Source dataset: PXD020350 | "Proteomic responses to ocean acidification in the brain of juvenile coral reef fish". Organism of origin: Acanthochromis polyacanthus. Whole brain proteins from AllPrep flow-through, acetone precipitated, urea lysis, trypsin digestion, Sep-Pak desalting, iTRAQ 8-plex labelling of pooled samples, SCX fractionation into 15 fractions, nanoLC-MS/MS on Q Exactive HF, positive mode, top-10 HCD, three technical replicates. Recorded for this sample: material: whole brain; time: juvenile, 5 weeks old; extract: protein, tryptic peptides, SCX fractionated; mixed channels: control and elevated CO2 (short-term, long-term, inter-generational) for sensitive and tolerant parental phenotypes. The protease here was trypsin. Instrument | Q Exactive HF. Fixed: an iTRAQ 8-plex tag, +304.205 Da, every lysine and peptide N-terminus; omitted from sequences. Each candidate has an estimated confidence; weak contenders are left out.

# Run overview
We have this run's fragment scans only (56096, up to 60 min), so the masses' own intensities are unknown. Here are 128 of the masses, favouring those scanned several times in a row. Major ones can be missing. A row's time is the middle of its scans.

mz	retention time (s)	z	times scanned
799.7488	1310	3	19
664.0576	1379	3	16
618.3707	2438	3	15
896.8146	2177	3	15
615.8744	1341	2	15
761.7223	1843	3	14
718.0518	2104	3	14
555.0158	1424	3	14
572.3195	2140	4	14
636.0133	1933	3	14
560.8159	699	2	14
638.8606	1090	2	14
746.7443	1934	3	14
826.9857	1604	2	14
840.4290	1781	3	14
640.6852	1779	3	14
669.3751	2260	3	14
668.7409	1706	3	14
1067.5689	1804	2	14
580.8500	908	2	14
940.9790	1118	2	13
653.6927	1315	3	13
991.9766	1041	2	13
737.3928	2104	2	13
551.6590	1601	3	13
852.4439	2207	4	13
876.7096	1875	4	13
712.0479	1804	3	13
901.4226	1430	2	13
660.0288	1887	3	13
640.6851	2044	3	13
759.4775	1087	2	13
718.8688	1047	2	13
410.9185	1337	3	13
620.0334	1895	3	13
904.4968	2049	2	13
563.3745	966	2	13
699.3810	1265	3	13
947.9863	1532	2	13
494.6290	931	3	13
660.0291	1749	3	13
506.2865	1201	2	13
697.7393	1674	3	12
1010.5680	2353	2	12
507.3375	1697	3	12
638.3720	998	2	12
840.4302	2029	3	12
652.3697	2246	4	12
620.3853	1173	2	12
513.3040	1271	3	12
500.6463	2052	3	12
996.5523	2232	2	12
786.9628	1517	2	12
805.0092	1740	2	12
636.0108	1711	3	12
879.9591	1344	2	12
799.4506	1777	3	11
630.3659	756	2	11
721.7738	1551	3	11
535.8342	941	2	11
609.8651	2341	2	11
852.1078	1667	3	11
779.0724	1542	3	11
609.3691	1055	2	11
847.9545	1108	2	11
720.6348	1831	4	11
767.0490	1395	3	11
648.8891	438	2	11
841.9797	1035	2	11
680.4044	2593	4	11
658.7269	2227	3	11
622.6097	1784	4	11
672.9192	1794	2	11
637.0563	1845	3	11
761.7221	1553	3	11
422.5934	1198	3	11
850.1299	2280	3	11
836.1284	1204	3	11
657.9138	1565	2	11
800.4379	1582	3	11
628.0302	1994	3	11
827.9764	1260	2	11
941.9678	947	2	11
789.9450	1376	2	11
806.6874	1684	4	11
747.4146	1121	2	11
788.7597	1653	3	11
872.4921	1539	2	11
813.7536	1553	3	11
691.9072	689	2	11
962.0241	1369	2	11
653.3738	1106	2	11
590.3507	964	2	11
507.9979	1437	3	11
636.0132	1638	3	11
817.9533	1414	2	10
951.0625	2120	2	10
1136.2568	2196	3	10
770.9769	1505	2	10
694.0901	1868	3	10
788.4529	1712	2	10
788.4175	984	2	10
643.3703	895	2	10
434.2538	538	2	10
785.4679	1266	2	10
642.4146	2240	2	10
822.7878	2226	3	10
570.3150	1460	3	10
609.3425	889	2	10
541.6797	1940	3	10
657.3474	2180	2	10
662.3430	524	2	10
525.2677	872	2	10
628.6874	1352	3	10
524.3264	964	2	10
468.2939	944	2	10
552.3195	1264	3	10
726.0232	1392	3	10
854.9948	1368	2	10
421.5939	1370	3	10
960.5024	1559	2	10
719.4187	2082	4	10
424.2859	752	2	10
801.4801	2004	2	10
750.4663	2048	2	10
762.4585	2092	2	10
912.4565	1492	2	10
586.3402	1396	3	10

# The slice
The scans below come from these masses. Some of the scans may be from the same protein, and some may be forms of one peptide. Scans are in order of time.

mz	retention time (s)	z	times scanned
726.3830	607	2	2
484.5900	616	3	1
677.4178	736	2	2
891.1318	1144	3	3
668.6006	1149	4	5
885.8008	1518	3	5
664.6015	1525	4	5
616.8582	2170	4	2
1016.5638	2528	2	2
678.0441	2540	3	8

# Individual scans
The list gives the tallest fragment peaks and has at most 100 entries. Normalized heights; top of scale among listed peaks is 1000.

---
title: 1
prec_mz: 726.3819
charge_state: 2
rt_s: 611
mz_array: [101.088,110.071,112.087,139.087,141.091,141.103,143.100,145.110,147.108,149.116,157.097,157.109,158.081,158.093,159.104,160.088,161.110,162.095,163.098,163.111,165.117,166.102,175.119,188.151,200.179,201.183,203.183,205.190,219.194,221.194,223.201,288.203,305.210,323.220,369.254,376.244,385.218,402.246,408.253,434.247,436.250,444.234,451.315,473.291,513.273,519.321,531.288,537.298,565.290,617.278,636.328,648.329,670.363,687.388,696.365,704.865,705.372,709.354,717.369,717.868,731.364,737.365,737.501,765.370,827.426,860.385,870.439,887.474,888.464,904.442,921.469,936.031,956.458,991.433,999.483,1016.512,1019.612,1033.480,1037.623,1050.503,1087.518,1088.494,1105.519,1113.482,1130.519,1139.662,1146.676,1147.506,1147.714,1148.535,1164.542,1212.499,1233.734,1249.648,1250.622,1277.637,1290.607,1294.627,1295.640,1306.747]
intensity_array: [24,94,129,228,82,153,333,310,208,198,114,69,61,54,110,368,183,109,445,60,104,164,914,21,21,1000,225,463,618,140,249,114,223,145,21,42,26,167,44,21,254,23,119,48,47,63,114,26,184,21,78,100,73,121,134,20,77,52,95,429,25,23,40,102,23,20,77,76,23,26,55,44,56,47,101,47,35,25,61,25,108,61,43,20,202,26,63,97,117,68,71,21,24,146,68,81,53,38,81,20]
Fragment ions: 175.119: y(1) +R; 288.203: y(2) +I; 402.246: y(3) +N; 531.288: y(4) +E; 687.388: y(5) +R; 887.474: y(7) +AE; 444.234: y(7)(2+); 1016.512: y(8) +E; 436.250: b(1) +M; 565.290: b(2) +E; 636.328: b(3) +A; 765.370: b(4) +E; 921.469: b(5) +R; 1050.503: b(6) +E; 1164.542: b(7) +N; 1277.637: b(8) +I; 157.109: y(1)-H2O; 158.093: y(1)-NH3; 385.218: y(3)-NH3; 513.273: y(4)-H2O; 670.363: y(5)-NH3; 870.439: y(7)-NH3; 999.483: y(8)-NH3; 904.442: b(5)-NH3; 1033.480: b(6)-NH3; 1147.506: b(7)-NH3; 408.253: a(1); 537.298: a(2); 1249.648: a(8); 717.369: p-H2O(2+); 717.868: p-NH3(2+); 112.087: immonium R-NH3; 305.210: cleaved tag
Assignment: MEAERENIR - near certain
Protein: Complexin-1 (CPLX1, A0A3Q1ENJ0)

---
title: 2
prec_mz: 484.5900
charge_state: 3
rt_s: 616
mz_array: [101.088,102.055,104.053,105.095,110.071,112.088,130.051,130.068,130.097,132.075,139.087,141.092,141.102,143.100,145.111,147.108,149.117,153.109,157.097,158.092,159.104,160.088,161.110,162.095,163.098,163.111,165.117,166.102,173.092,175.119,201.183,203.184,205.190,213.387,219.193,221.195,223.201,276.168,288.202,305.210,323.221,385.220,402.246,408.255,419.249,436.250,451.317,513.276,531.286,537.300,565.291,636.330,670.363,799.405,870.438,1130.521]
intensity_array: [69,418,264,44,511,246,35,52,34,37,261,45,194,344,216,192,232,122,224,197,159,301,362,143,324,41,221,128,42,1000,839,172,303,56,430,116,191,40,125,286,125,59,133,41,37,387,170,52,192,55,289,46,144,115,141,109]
The same neutral mass as scan 1, at another charge and at about the same time. The peaks in common include scan 1's b(1), b(2), b(3), y(1), y(2), y(3) and y(4).
Fragment ions: 175.119: y(1) +R; 288.202: y(2) +I; 402.246: y(3) +N; 531.286: y(4) +E; 436.250: b(1) +M; 565.291: b(2) +E; 636.330: b(3) +A; 158.092: y(1)-NH3; 385.220: y(3)-NH3; 513.276: y(4)-H2O; 670.363: y(5)-NH3; 799.405: y(6)-NH3; 870.438: y(7)-NH3; 408.255: a(1); 537.300: a(2); 102.055: immonium E; 104.053: immonium M; 112.088: immonium R-NH3; 305.210: cleaved tag
Assignment: MEAERENIR - near certain
Protein: Complexin-1 (CPLX1, A0A3Q1ENJ0)

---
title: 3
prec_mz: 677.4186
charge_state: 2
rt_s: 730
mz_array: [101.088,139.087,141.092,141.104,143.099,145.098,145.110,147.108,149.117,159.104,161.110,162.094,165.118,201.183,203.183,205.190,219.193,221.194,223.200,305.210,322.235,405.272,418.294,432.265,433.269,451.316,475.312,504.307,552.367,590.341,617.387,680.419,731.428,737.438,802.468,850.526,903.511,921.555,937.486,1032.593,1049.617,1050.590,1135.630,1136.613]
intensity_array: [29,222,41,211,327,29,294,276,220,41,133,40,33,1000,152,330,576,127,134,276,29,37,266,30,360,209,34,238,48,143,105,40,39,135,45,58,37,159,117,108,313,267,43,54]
Fragment ions: 451.316: y(1) +K; 552.367: y(2) +T; 680.419: y(4) +GA; 737.438: y(5) +G; 850.526: y(6) +L; 921.555: y(7) +A; 433.269: b(1) +Q; 504.307: b(2) +A; 617.387: b(3) +L; 731.428: b(5) +GG; 802.468: b(6) +A; 903.511: b(7) +T; 405.272: a(1); 305.210: cleaved tag
Assignment: QALGGATK - near certain
Protein: Complexin-1 (CPLX1, A0A3Q1ENJ0)

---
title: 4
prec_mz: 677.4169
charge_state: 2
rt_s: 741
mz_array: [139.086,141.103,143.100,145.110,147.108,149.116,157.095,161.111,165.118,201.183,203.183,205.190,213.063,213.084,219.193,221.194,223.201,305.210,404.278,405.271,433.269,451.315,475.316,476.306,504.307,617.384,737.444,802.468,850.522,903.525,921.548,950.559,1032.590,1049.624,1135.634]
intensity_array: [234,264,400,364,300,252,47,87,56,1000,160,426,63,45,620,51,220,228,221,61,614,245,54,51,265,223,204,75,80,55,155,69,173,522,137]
The same precursor as scan 3 and at about the same time. Recurring here: scan 3's b(1), b(2), b(3), b(6), b(7), y(1), y(5) and y(6).
Fragment ions: 451.315: y(1) +K; 737.444: y(5); 850.522: y(6) +L; 433.269: b(1) +Q; 504.307: b(2) +A; 617.384: b(3) +L; 802.468: b(6) +GGA; 903.525: b(7) +T; 405.271: a(1); 476.306: a(2); 305.210: cleaved tag
Assignment: QALGGATK - near certain
Protein: Complexin-1 (CPLX1, A0A3Q1ENJ0)

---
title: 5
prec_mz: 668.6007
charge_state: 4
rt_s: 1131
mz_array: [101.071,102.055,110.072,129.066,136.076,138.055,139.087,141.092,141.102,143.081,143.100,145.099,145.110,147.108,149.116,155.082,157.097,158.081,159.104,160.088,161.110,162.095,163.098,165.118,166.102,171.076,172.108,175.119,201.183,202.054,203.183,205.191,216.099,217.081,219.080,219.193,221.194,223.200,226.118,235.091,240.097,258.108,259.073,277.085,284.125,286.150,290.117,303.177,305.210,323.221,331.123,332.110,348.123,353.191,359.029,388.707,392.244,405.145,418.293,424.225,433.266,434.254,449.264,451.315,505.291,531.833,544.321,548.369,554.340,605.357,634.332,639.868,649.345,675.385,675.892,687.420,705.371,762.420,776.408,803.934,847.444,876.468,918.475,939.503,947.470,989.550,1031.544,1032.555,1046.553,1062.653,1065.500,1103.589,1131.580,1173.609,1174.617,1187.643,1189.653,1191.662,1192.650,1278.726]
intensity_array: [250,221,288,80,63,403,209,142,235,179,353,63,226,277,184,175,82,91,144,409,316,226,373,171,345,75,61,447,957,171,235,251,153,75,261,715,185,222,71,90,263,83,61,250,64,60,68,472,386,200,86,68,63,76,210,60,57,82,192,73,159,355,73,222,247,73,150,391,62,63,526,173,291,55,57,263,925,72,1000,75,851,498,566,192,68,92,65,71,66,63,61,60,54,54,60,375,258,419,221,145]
Fragment ions: 451.315: y(1) +K; 548.369: y(2) +P; 1062.653: y(7); 531.833: y(7)(2+); 1278.726: y(9) +SE; 639.868: y(9)(2+); 675.385: y(10)(2+) +A; 803.934: y(12)(2+) +EQ; 434.254: b(1) +E; 505.291: b(2) +A; 634.332: b(3) +E; 705.371: b(4) +A; 776.408: b(5) +A; 847.444: b(6) +A; 918.475: b(7) +A; 290.117: int AAM[Oxidation]; 348.123: int AM[Oxidation]E; 405.145: int M[Oxidation]EQ; 101.071: immonium Q; 102.055: immonium E; 305.210: cleaved tag; 675.892: y(10)(2+) isotope
Assignment: EAEAAAAM[Oxidation]EQASEGSLTRPK - near certain
Protein: Complexin-1 (CPLX1, A0A3Q1ENJ0)

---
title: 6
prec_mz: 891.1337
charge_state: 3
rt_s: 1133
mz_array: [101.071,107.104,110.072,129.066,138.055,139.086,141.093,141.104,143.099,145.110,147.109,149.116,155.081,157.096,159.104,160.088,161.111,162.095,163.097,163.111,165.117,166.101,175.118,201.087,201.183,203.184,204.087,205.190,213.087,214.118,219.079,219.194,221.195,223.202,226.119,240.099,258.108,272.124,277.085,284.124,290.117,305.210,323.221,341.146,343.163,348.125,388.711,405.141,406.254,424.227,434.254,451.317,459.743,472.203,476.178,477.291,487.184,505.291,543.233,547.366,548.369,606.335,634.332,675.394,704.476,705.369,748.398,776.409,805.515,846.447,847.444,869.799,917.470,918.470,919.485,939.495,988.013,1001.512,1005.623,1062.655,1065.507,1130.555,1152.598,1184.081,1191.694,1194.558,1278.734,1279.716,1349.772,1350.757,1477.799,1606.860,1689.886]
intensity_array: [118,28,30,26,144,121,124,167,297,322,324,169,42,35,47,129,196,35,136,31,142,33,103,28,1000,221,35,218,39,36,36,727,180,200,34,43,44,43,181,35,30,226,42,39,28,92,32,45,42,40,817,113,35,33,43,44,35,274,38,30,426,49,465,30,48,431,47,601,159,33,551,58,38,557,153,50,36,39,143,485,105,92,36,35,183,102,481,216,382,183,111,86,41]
Same neutral mass as scan 5, in a different charge state and at about the same time. The peaks in common include scan 5's b(5), b(6), b(7), y(1), y(2), y(7), y(9) and y(10)(2+).
Fragment ions: 451.317: y(1) +K; 548.369: y(2) +P; 704.476: y(3) +R; 805.515: y(4) +T; 1005.623: y(6) +SL; 1062.655: y(7) +G; 1191.694: y(8) +E; 1278.734: y(9) +S; 1349.772: y(10) +A; 675.394: y(10)(2+); 1477.799: y(11) +Q; 1606.860: y(12) +E; 434.254: b(1) +E; 505.291: b(2) +A; 634.332: b(3) +E; 705.369: b(4) +A; 776.409: b(5) +A; 847.444: b(6) +A; 918.470: b(7) +A; 1065.507: b(8) +M[Oxidation]; 1194.558: b(9) +E; 939.495: y(15)-H2O(2+); 1001.512: b(8)-CH4SO; 1130.555: b(9)-CH4SO; 406.254: a(1); 477.291: a(2); 606.335: a(3); 869.799: p-CH4SO(3+); 201.087: int AE; 214.118: int AAA; 219.079: int AM[Oxidation]; 240.099: int EQ-H2O; 258.108: int EQ; 272.124: int AEA; 277.085: int M[Oxidation]E; 290.117: int AAM[Oxidation]; 343.163: int AEAA; 405.141: int M[Oxidation]EQ; 476.178: int AM[Oxidation]EQ; 101.071: immonium Q; 305.210: cleaved tag
Assignment: EAEAAAAM[Oxidation]EQASEGSLTRPK - near certain
Protein: Complexin-1 (CPLX1, A0A3Q1ENJ0)

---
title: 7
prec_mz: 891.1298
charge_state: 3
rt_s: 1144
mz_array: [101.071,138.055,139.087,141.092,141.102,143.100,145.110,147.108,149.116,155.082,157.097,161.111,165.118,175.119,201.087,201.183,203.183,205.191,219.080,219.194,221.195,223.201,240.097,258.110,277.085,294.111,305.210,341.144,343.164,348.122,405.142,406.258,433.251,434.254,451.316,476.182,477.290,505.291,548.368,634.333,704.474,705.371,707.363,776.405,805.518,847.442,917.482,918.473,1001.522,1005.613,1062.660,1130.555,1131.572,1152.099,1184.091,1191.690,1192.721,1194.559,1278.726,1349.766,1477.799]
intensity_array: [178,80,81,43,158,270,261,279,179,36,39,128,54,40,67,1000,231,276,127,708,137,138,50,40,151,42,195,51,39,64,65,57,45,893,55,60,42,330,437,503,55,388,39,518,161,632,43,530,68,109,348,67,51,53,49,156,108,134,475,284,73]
Same neutral mass as scan 5, at another charge and at about the same time. The peaks in common include scan 5's b(4), b(5), b(6), b(7), y(1), y(2), y(7) and y(9).
Fragment ions: 451.316: y(1) +K; 548.368: y(2) +P; 704.474: y(3) +R; 805.518: y(4) +T; 1062.660: y(7) +GSL; 1191.690: y(8) +E; 1278.726: y(9) +S; 1349.766: y(10) +A; 434.254: b(1) +E; 505.291: b(2) +A; 634.333: b(3) +E; 705.371: b(4) +A; 776.405: b(5) +A; 847.442: b(6) +A; 918.473: b(7) +A; 1194.559: b(9) +M[Oxidation]E; 1001.522: b(8)-CH4SO; 1130.555: b(9)-CH4SO; 406.258: a(1); 201.087: int AE; 219.080: int AM[Oxidation]; 277.085: int M[Oxidation]E; 348.122: int AM[Oxidation]E; 405.142: int M[Oxidation]EQ; 476.182: int AM[Oxidation]EQ; 101.071: immonium Q; 305.210: cleaved tag
Assignment: EAEAAAAM[Oxidation]EQASEGSLTRPK - near certain
Protein: Complexin-1 (CPLX1, A0A3Q1ENJ0)

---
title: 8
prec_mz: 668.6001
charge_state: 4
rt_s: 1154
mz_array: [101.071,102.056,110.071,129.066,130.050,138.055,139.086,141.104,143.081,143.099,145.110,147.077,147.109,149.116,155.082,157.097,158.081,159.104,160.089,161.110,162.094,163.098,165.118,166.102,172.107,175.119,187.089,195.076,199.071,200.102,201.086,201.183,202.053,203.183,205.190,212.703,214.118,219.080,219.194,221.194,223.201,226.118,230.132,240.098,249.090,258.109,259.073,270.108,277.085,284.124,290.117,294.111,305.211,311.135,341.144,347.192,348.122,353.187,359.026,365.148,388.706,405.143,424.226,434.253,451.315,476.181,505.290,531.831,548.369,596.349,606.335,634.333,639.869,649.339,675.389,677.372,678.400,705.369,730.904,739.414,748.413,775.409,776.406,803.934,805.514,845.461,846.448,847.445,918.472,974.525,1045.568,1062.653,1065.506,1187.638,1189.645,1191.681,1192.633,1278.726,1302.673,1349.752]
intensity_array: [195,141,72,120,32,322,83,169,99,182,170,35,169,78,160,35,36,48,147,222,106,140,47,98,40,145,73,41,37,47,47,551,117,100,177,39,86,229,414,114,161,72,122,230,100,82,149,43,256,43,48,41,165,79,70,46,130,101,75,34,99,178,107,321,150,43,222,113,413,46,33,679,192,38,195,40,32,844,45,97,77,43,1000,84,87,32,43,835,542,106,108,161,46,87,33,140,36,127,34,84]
The same precursor as scan 5 and at about the same time. Shared peaks include that scan's y(1), y(2), y(7), y(7)(2+), y(9), y(9)(2+), y(10)(2+) and y(12)(2+).
Fragment ions: 451.315: y(1) +K; 548.369: y(2) +P; 805.514: y(4) +TR; 1062.653: y(7) +GSL; 531.831: y(7)(2+); 1191.681: y(8) +E; 596.349: y(8)(2+); 1278.726: y(9) +S; 639.869: y(9)(2+); 1349.752: y(10) +A; 675.389: y(10)(2+); 739.414: y(11)(2+) +Q; 803.934: y(12)(2+) +E; 434.253: b(1) +E; 505.290: b(2) +A; 634.333: b(3) +E; 705.369: b(4) +A; 776.406: b(5) +A; 847.445: b(6) +A; 918.472: b(7) +A; 1065.506: b(8) +M[Oxidation]; 730.904: y(11)-NH3(2+); 606.335: a(3); 677.372: a(4); 748.413: a(5); 143.081: int AA; 172.107: int QA-CO; 200.102: int QA; 201.086: int AE; 214.118: int AAA; 219.080: int AM[Oxidation]; 240.098: int EQ-H2O; 249.090: int M[Oxidation]E-CO; 258.109: int EQ; 259.073: int M[Oxidation]E-H2O; 277.085: int M[Oxidation]E; 290.117: int AAM[Oxidation]; 348.122: int AM[Oxidation]E; 405.143: int M[Oxidation]EQ; 476.181: int AM[Oxidation]EQ; 101.071: immonium Q; 102.056: immonium E; 305.211: cleaved tag
Assignment: EAEAAAAM[Oxidation]EQASEGSLTRPK - near certain
Protein: Complexin-1 (CPLX1, A0A3Q1ENJ0)

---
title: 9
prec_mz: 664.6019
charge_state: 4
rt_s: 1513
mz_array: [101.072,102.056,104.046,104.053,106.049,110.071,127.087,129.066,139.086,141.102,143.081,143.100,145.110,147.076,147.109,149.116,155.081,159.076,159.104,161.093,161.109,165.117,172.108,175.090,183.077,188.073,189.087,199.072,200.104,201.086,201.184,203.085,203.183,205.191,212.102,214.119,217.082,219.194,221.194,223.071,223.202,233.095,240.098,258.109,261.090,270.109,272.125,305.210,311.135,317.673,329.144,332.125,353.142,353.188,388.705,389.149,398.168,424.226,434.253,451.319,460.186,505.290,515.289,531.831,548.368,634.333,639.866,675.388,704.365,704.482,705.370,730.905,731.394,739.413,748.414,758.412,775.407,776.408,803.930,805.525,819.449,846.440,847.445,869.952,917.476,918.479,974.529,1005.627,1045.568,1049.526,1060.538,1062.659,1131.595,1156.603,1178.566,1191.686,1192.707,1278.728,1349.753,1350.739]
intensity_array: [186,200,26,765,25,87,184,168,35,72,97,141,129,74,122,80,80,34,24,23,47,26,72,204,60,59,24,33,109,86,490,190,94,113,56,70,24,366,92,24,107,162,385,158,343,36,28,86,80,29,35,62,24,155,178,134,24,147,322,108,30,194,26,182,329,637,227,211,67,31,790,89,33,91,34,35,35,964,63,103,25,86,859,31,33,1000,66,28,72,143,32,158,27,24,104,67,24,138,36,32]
Against scan 7, this peptide measures about 15.99 Da lighter. Shared peaks include scan 7's b(7), y(1), y(2), y(4), y(7), y(8), y(9) and y(10). Shifted by that mass: that scan's b(9) to 1178.566.
Fragment ions: 451.319: y(1) +K; 548.368: y(2) +P; 805.525: y(4) +TR; 1005.627: y(6) +SL; 1062.659: y(7) +G; 531.831: y(7)(2+); 1191.686: y(8) +E; 1278.728: y(9) +S; 639.866: y(9)(2+); 1349.753: y(10) +A; 675.388: y(10)(2+); 739.413: y(11)(2+) +Q; 803.930: y(12)(2+) +E; 434.253: b(1) +E; 505.290: b(2) +A; 634.333: b(3) +E; 705.370: b(4) +A; 776.408: b(5) +A; 847.445: b(6) +A; 918.479: b(7) +A; 1049.526: b(8) +M; 1178.566: b(9) +E; 730.905: y(11)-NH3(2+); 748.414: a(5); 819.449: a(6); 143.081: int AA; 159.076: int AS; 172.108: int QA-CO; 175.090: int AM-CO; 183.077: int AE-H2O; 189.087: int SE-CO; 199.072: int SE-H2O; 200.104: int QA; 201.086: int AE; 203.085: int AM; 214.119: int AAA; 217.082: int SE; 233.095: int ME-CO; 240.098: int EQ-H2O; 258.109: int EQ; 261.090: int ME; 272.125: int AEA; 311.135: int EQA-H2O; 329.144: int EQA; 332.125: int AME; 389.149: int MEQ; 460.186: int AMEQ; 101.072: immonium Q; 102.056: immonium E; 104.053: immonium M; 305.210: cleaved tag
Assignment: EAEAAAAMEQASEGSLTRPK - near certain
Protein: Complexin-1 (CPLX1, A0A3Q1ENJ0)

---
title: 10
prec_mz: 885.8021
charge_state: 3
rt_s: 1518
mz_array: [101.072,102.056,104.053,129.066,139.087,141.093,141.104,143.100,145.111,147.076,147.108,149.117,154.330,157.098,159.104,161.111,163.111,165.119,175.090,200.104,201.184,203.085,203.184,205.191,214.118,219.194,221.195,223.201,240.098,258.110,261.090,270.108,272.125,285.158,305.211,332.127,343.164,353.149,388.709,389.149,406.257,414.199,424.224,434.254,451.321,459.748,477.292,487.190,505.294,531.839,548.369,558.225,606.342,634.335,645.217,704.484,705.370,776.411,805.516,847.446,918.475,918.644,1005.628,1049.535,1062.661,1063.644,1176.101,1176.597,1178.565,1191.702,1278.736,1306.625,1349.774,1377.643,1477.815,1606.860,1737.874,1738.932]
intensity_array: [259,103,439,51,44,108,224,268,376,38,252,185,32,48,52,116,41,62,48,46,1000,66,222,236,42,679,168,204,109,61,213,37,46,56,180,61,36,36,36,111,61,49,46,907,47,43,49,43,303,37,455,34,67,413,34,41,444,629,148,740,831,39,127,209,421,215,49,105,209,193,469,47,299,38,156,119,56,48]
The same neutral mass as scan 9, in a different charge state and at about the same time. The peaks in common include scan 9's y(2), y(4), y(6), y(7), y(7)(2+), y(8), y(9) and y(10).
Fragment ions: 451.321: y(1) +K; 548.369: y(2) +P; 704.484: y(3) +R; 805.516: y(4) +T; 1005.628: y(6) +SL; 1062.661: y(7) +G; 531.839: y(7)(2+); 1191.702: y(8) +E; 1278.736: y(9) +S; 1349.774: y(10) +A; 1477.815: y(11) +Q; 1606.860: y(12) +E; 434.254: b(1) +E; 505.294: b(2) +A; 634.335: b(3) +E; 705.370: b(4) +A; 776.411: b(5) +A; 847.446: b(6) +A; 918.475: b(7) +A; 1049.535: b(8) +M; 1178.565: b(9) +E; 1306.625: b(10) +Q; 1377.643: b(11) +A; 406.257: a(1); 477.292: a(2); 606.342: a(3); 175.090: int AM-CO; 200.104: int QA; 203.085: int AM; 214.118: int AAA; 240.098: int EQ-H2O; 258.110: int EQ; 261.090: int ME; 272.125: int AEA; 285.158: int AAAA; 332.127: int AME; 389.149: int MEQ; 101.072: immonium Q; 102.056: immonium E; 104.053: immonium M; 305.211: cleaved tag
Assignment: EAEAAAAMEQASEGSLTRPK - near certain
Protein: Complexin-1 (CPLX1, A0A3Q1ENJ0)

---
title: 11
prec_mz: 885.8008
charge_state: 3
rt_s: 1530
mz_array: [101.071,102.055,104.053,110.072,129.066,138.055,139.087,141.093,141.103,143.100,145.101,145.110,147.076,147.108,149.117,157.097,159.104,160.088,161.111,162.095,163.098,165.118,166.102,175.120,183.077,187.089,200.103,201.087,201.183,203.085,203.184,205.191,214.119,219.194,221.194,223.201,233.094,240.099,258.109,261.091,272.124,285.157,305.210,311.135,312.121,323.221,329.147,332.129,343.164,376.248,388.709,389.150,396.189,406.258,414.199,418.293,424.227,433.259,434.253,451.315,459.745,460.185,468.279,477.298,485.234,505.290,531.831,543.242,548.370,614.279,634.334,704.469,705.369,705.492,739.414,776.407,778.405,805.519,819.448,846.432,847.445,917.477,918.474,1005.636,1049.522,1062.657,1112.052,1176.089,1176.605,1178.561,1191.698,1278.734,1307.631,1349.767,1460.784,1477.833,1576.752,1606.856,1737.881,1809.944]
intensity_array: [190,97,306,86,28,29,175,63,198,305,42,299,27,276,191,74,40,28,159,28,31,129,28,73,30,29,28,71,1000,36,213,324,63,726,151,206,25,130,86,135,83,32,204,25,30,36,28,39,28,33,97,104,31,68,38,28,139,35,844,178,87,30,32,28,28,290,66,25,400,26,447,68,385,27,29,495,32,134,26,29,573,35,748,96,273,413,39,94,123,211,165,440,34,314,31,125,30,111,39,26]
The same neutral mass as scan 9, at another charge and at about the same time. The peaks in common include that scan's y(4), y(6), y(7), y(7)(2+), y(8), y(9), y(10) and y(11)(2+).
Fragment ions: 451.315: y(1) +K; 548.370: y(2) +P; 704.469: y(3) +R; 805.519: y(4) +T; 1005.636: y(6) +SL; 1062.657: y(7) +G; 531.831: y(7)(2+); 1191.698: y(8) +E; 1278.734: y(9) +S; 1349.767: y(10) +A; 1477.833: y(11) +Q; 739.414: y(11)(2+); 1606.856: y(12) +E; 434.253: b(1) +E; 505.290: b(2) +A; 634.334: b(3) +E; 705.369: b(4) +A; 776.407: b(5) +A; 847.445: b(6) +A; 918.474: b(7) +A; 1049.522: b(8) +M; 1178.561: b(9) +E; 1460.784: y(11)-NH3; 406.258: a(1); 477.298: a(2); 819.448: a(6); 183.077: int AE-H2O; 200.103: int QA; 201.087: int AE; 203.085: int AM; 214.119: int AAA; 233.094: int ME-CO; 240.099: int EQ-H2O; 258.109: int EQ; 261.091: int ME; 272.124: int AEA; 285.157: int AAAA; 311.135: int EQA-H2O; 329.147: int EQA; 332.129: int AME; 389.150: int MEQ; 460.185: int AMEQ; 101.071: immonium Q; 102.055: immonium E; 104.053: immonium M; 305.210: cleaved tag
Assignment: EAEAAAAMEQASEGSLTRPK - near certain
Protein: Complexin-1 (CPLX1, A0A3Q1ENJ0)

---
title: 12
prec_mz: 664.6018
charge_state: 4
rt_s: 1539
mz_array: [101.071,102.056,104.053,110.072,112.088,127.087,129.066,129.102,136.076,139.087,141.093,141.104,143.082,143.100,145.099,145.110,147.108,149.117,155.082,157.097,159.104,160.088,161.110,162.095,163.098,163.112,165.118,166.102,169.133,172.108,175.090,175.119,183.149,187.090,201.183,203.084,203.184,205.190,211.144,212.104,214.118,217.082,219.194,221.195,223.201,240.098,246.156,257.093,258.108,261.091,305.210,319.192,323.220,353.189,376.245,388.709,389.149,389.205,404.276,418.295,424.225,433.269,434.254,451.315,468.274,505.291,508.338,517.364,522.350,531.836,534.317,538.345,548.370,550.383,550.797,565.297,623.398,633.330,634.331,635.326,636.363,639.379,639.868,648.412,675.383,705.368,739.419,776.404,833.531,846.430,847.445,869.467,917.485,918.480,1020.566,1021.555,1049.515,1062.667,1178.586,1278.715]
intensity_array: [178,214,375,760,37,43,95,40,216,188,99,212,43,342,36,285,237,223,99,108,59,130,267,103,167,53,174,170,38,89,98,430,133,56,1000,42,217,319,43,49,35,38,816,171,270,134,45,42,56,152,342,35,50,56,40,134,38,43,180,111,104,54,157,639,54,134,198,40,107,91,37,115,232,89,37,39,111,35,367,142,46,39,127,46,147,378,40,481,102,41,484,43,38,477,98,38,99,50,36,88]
Same precursor as scan 9 and at about the same time. Recurring here: that scan's y(1), y(2), y(7), y(7)(2+), y(9), y(9)(2+), y(10)(2+) and y(11)(2+).
Fragment ions: 451.315: y(1) +K; 548.370: y(2) +P; 1062.667: y(7); 531.836: y(7)(2+); 1278.715: y(9) +SE; 639.868: y(9)(2+); 675.383: y(10)(2+) +A; 739.419: y(11)(2+) +Q; 869.467: y(13)(2+) +ME; 434.254: b(1) +E; 505.291: b(2) +A; 634.331: b(3) +E; 705.368: b(4) +A; 776.404: b(5) +A; 847.445: b(6) +A; 918.480: b(7) +A; 1049.515: b(8) +M; 1178.586: b(9) +E; 214.118: int AAA; 389.149: int MEQ; 101.071: immonium Q; 102.056: immonium E; 104.053: immonium M; 112.088: immonium R-NH3; 305.210: cleaved tag
Assignment: EAEAAAAMEQASEGSLTRPK - near certain
Protein: Complexin-1 (CPLX1, A0A3Q1ENJ0)

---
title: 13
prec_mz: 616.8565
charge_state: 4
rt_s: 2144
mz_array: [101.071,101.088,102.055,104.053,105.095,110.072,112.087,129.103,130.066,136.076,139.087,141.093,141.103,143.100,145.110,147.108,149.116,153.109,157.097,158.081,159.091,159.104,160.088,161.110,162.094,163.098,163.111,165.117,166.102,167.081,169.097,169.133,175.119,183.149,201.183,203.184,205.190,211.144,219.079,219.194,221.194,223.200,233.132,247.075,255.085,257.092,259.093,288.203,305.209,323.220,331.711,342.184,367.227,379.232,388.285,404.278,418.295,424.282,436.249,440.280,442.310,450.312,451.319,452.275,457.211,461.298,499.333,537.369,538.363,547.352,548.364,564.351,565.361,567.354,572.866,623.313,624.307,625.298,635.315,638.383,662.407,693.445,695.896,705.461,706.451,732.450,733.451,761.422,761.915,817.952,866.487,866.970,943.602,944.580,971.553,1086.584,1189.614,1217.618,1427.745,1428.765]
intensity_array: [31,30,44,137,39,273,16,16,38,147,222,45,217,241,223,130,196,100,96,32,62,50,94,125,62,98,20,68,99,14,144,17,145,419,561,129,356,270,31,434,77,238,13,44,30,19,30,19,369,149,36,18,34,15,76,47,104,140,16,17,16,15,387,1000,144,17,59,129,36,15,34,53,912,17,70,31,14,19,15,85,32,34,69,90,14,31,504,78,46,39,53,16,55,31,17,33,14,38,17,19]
Fragment ions: 451.319: y(1) +K; 442.310: y(2)(2+) +K; 499.333: y(3)(2+) +N; 572.866: y(4)(2+) +F; 638.383: y(5)(2+) +M; 695.896: y(6)(2+) +D; 761.422: y(7)(2+) +M; 817.952: y(8)(2+) +L; 866.487: y(9)(2+) +P; 452.275: b(1) +F; 565.361: b(2) +I; 662.407: b(3) +P; 733.451: b(4) +A; 943.602: b(6) +PL; 564.351: y(4)-NH3(2+); 547.352: b(2)-H2O; 424.282: a(1); 537.369: a(2); 705.461: a(4); 342.184: int PLM; 379.232: int IPAP; 457.211: int PLMD; 625.298: int PAPLMD; 104.053: immonium M; 305.209: cleaved tag
Assignment: FIPAPLMDMFNKK - very likely
Protein: Complexin-1 (CPLX1, A0A3Q1ENJ0)

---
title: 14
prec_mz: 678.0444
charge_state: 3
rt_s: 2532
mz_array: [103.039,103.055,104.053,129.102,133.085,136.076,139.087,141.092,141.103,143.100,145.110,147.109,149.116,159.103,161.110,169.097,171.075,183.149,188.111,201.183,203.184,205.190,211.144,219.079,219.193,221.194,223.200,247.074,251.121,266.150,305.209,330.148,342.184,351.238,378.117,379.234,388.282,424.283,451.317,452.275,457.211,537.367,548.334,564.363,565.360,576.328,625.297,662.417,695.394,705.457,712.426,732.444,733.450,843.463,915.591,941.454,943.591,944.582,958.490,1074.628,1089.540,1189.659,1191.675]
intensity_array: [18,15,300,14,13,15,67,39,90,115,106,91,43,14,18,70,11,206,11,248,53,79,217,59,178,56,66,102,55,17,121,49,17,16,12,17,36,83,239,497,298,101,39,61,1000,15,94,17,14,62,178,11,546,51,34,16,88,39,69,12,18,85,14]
Compared with scan 13, this peptide measures about 432.29 Da lighter. Shared peaks include scan 13's b(1), b(2), b(3), b(4), b(6) and y(1).
Fragment ions: 451.317: y(1) +K; 712.426: y(3) +FN; 843.463: y(4) +M; 958.490: y(5) +D; 1089.540: y(6) +M; 452.275: b(1) +F; 565.360: b(2) +I; 662.417: b(3) +P; 733.450: b(4) +A; 943.591: b(6) +PL; 1074.628: b(7) +M; 1189.659: b(8) +D; 548.334: y(2)-NH3; 695.394: y(3)-NH3; 941.454: y(5)-NH3; 424.283: a(1); 537.367: a(2); 705.457: a(4); 915.591: a(6); 141.103: int PA-CO; 169.097: int PA; 183.149: int IP-CO; 211.144: int IP; 219.079: int MD-CO; 247.074: int MD; 266.150: int PAP; 342.184: int PLM; 379.234: int IPAP; 457.211: int PLMD; 625.297: int PAPLMD; 104.053: immonium M; 305.209: cleaved tag
Assignment: FIPAPLMDMFNK - near certain
Protein: Complexin-1 (CPLX1, A0A3Q1ENJ0)

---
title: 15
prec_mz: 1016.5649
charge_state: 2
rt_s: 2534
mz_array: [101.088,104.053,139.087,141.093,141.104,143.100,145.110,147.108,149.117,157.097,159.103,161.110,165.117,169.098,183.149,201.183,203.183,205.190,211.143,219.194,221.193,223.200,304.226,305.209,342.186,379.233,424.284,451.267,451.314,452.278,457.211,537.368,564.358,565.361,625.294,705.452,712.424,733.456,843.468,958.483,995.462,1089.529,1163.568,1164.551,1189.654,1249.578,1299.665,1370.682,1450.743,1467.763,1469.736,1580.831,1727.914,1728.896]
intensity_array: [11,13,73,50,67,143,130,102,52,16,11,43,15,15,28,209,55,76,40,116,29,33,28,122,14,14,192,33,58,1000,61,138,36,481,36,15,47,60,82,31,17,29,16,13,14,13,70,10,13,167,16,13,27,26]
Same neutral mass as scan 14, at another charge and at about the same time. Shared peaks include scan 14's b(2), b(4), b(8), y(1), y(3), y(4), y(5) and y(6).
Fragment ions: 451.314: y(1) +K; 712.424: y(3) +FN; 843.468: y(4) +M; 958.483: y(5) +D; 1089.529: y(6) +M; 1299.665: y(8) +PL; 1580.831: y(11) +IPA; 452.278: b(1) +F; 565.361: b(2) +I; 733.456: b(4) +PA; 1189.654: b(8); 1467.763: b(10) +MF; 1450.743: y(10)-NH3; 424.284: a(1); 537.368: a(2); 705.452: a(4); 169.098: int PA; 183.149: int IP-CO; 211.143: int IP; 379.233: int IPAP; 457.211: int PLMD; 625.294: int PAPLMD; 104.053: immonium M; 305.209: cleaved tag
Assignment: FIPAPLMDMFNK - near certain
Protein: Complexin-1 (CPLX1, A0A3Q1ENJ0)

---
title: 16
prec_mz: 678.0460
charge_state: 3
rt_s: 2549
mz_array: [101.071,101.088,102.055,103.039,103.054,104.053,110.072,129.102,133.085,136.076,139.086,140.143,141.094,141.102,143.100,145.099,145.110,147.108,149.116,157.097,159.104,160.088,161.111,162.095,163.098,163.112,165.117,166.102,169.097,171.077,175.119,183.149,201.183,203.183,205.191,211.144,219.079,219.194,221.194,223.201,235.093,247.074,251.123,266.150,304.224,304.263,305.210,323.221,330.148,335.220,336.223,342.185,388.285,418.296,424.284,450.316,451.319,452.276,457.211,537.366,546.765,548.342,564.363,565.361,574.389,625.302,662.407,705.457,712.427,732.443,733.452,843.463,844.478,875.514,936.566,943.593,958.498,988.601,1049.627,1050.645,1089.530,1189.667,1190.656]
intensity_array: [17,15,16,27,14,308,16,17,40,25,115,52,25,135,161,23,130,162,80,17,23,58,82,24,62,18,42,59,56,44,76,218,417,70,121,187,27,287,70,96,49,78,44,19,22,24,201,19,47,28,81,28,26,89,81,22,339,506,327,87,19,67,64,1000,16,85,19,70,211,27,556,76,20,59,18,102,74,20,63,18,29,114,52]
The same neutral mass as scan 15, at another charge and at about the same time. Shared peaks include that scan's b(2), b(4), b(8), y(1), y(3), y(4), y(5) and y(6).
Fragment ions: 451.319: y(1) +K; 712.427: y(3) +FN; 843.463: y(4) +M; 958.498: y(5) +D; 1089.530: y(6) +M; 452.276: b(1) +F; 565.361: b(2) +I; 662.407: b(3) +P; 733.452: b(4) +A; 943.593: b(6) +PL; 1189.667: b(8) +MD; 548.342: y(2)-NH3; 424.284: a(1); 537.366: a(2); 705.457: a(4); 141.102: int PA-CO; 169.097: int PA; 183.149: int IP-CO; 211.144: int IP; 219.079: int MD-CO; 247.074: int MD; 266.150: int PAP; 342.185: int PLM; 457.211: int PLMD; 625.302: int PAPLMD; 104.053: immonium M; 305.210: cleaved tag
Assignment: FIPAPLMDMFNK - near certain
Protein: Complexin-1 (CPLX1, A0A3Q1ENJ0)

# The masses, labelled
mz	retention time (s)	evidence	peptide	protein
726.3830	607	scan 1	MEAERENIR	CPLX1
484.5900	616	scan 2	MEAERENIR	CPLX1
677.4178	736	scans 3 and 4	QALGGATK	CPLX1
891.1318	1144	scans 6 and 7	EAEAAAAM[Oxidation]EQASEGSLTRPK	CPLX1
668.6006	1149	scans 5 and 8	EAEAAAAM[Oxidation]EQASEGSLTRPK	CPLX1
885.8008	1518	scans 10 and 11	EAEAAAAMEQASEGSLTRPK	CPLX1
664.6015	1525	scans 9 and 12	EAEAAAAMEQASEGSLTRPK	CPLX1
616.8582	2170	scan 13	FIPAPLMDMFNKK	CPLX1
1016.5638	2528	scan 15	FIPAPLMDMFNK	CPLX1
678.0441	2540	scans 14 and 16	FIPAPLMDMFNK	CPLX1

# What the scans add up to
- Scans 1, 2, 3, 4, 5, 6, 7, 8, 9, 10, 11, 12, 13, 14, 15 and 16: 5 peptides of Complexin-1 (CPLX1, A0A3Q1ENJ0). These scans cover residues 7-14, 55-63, 79-98 and 121-133 of its 133 residues.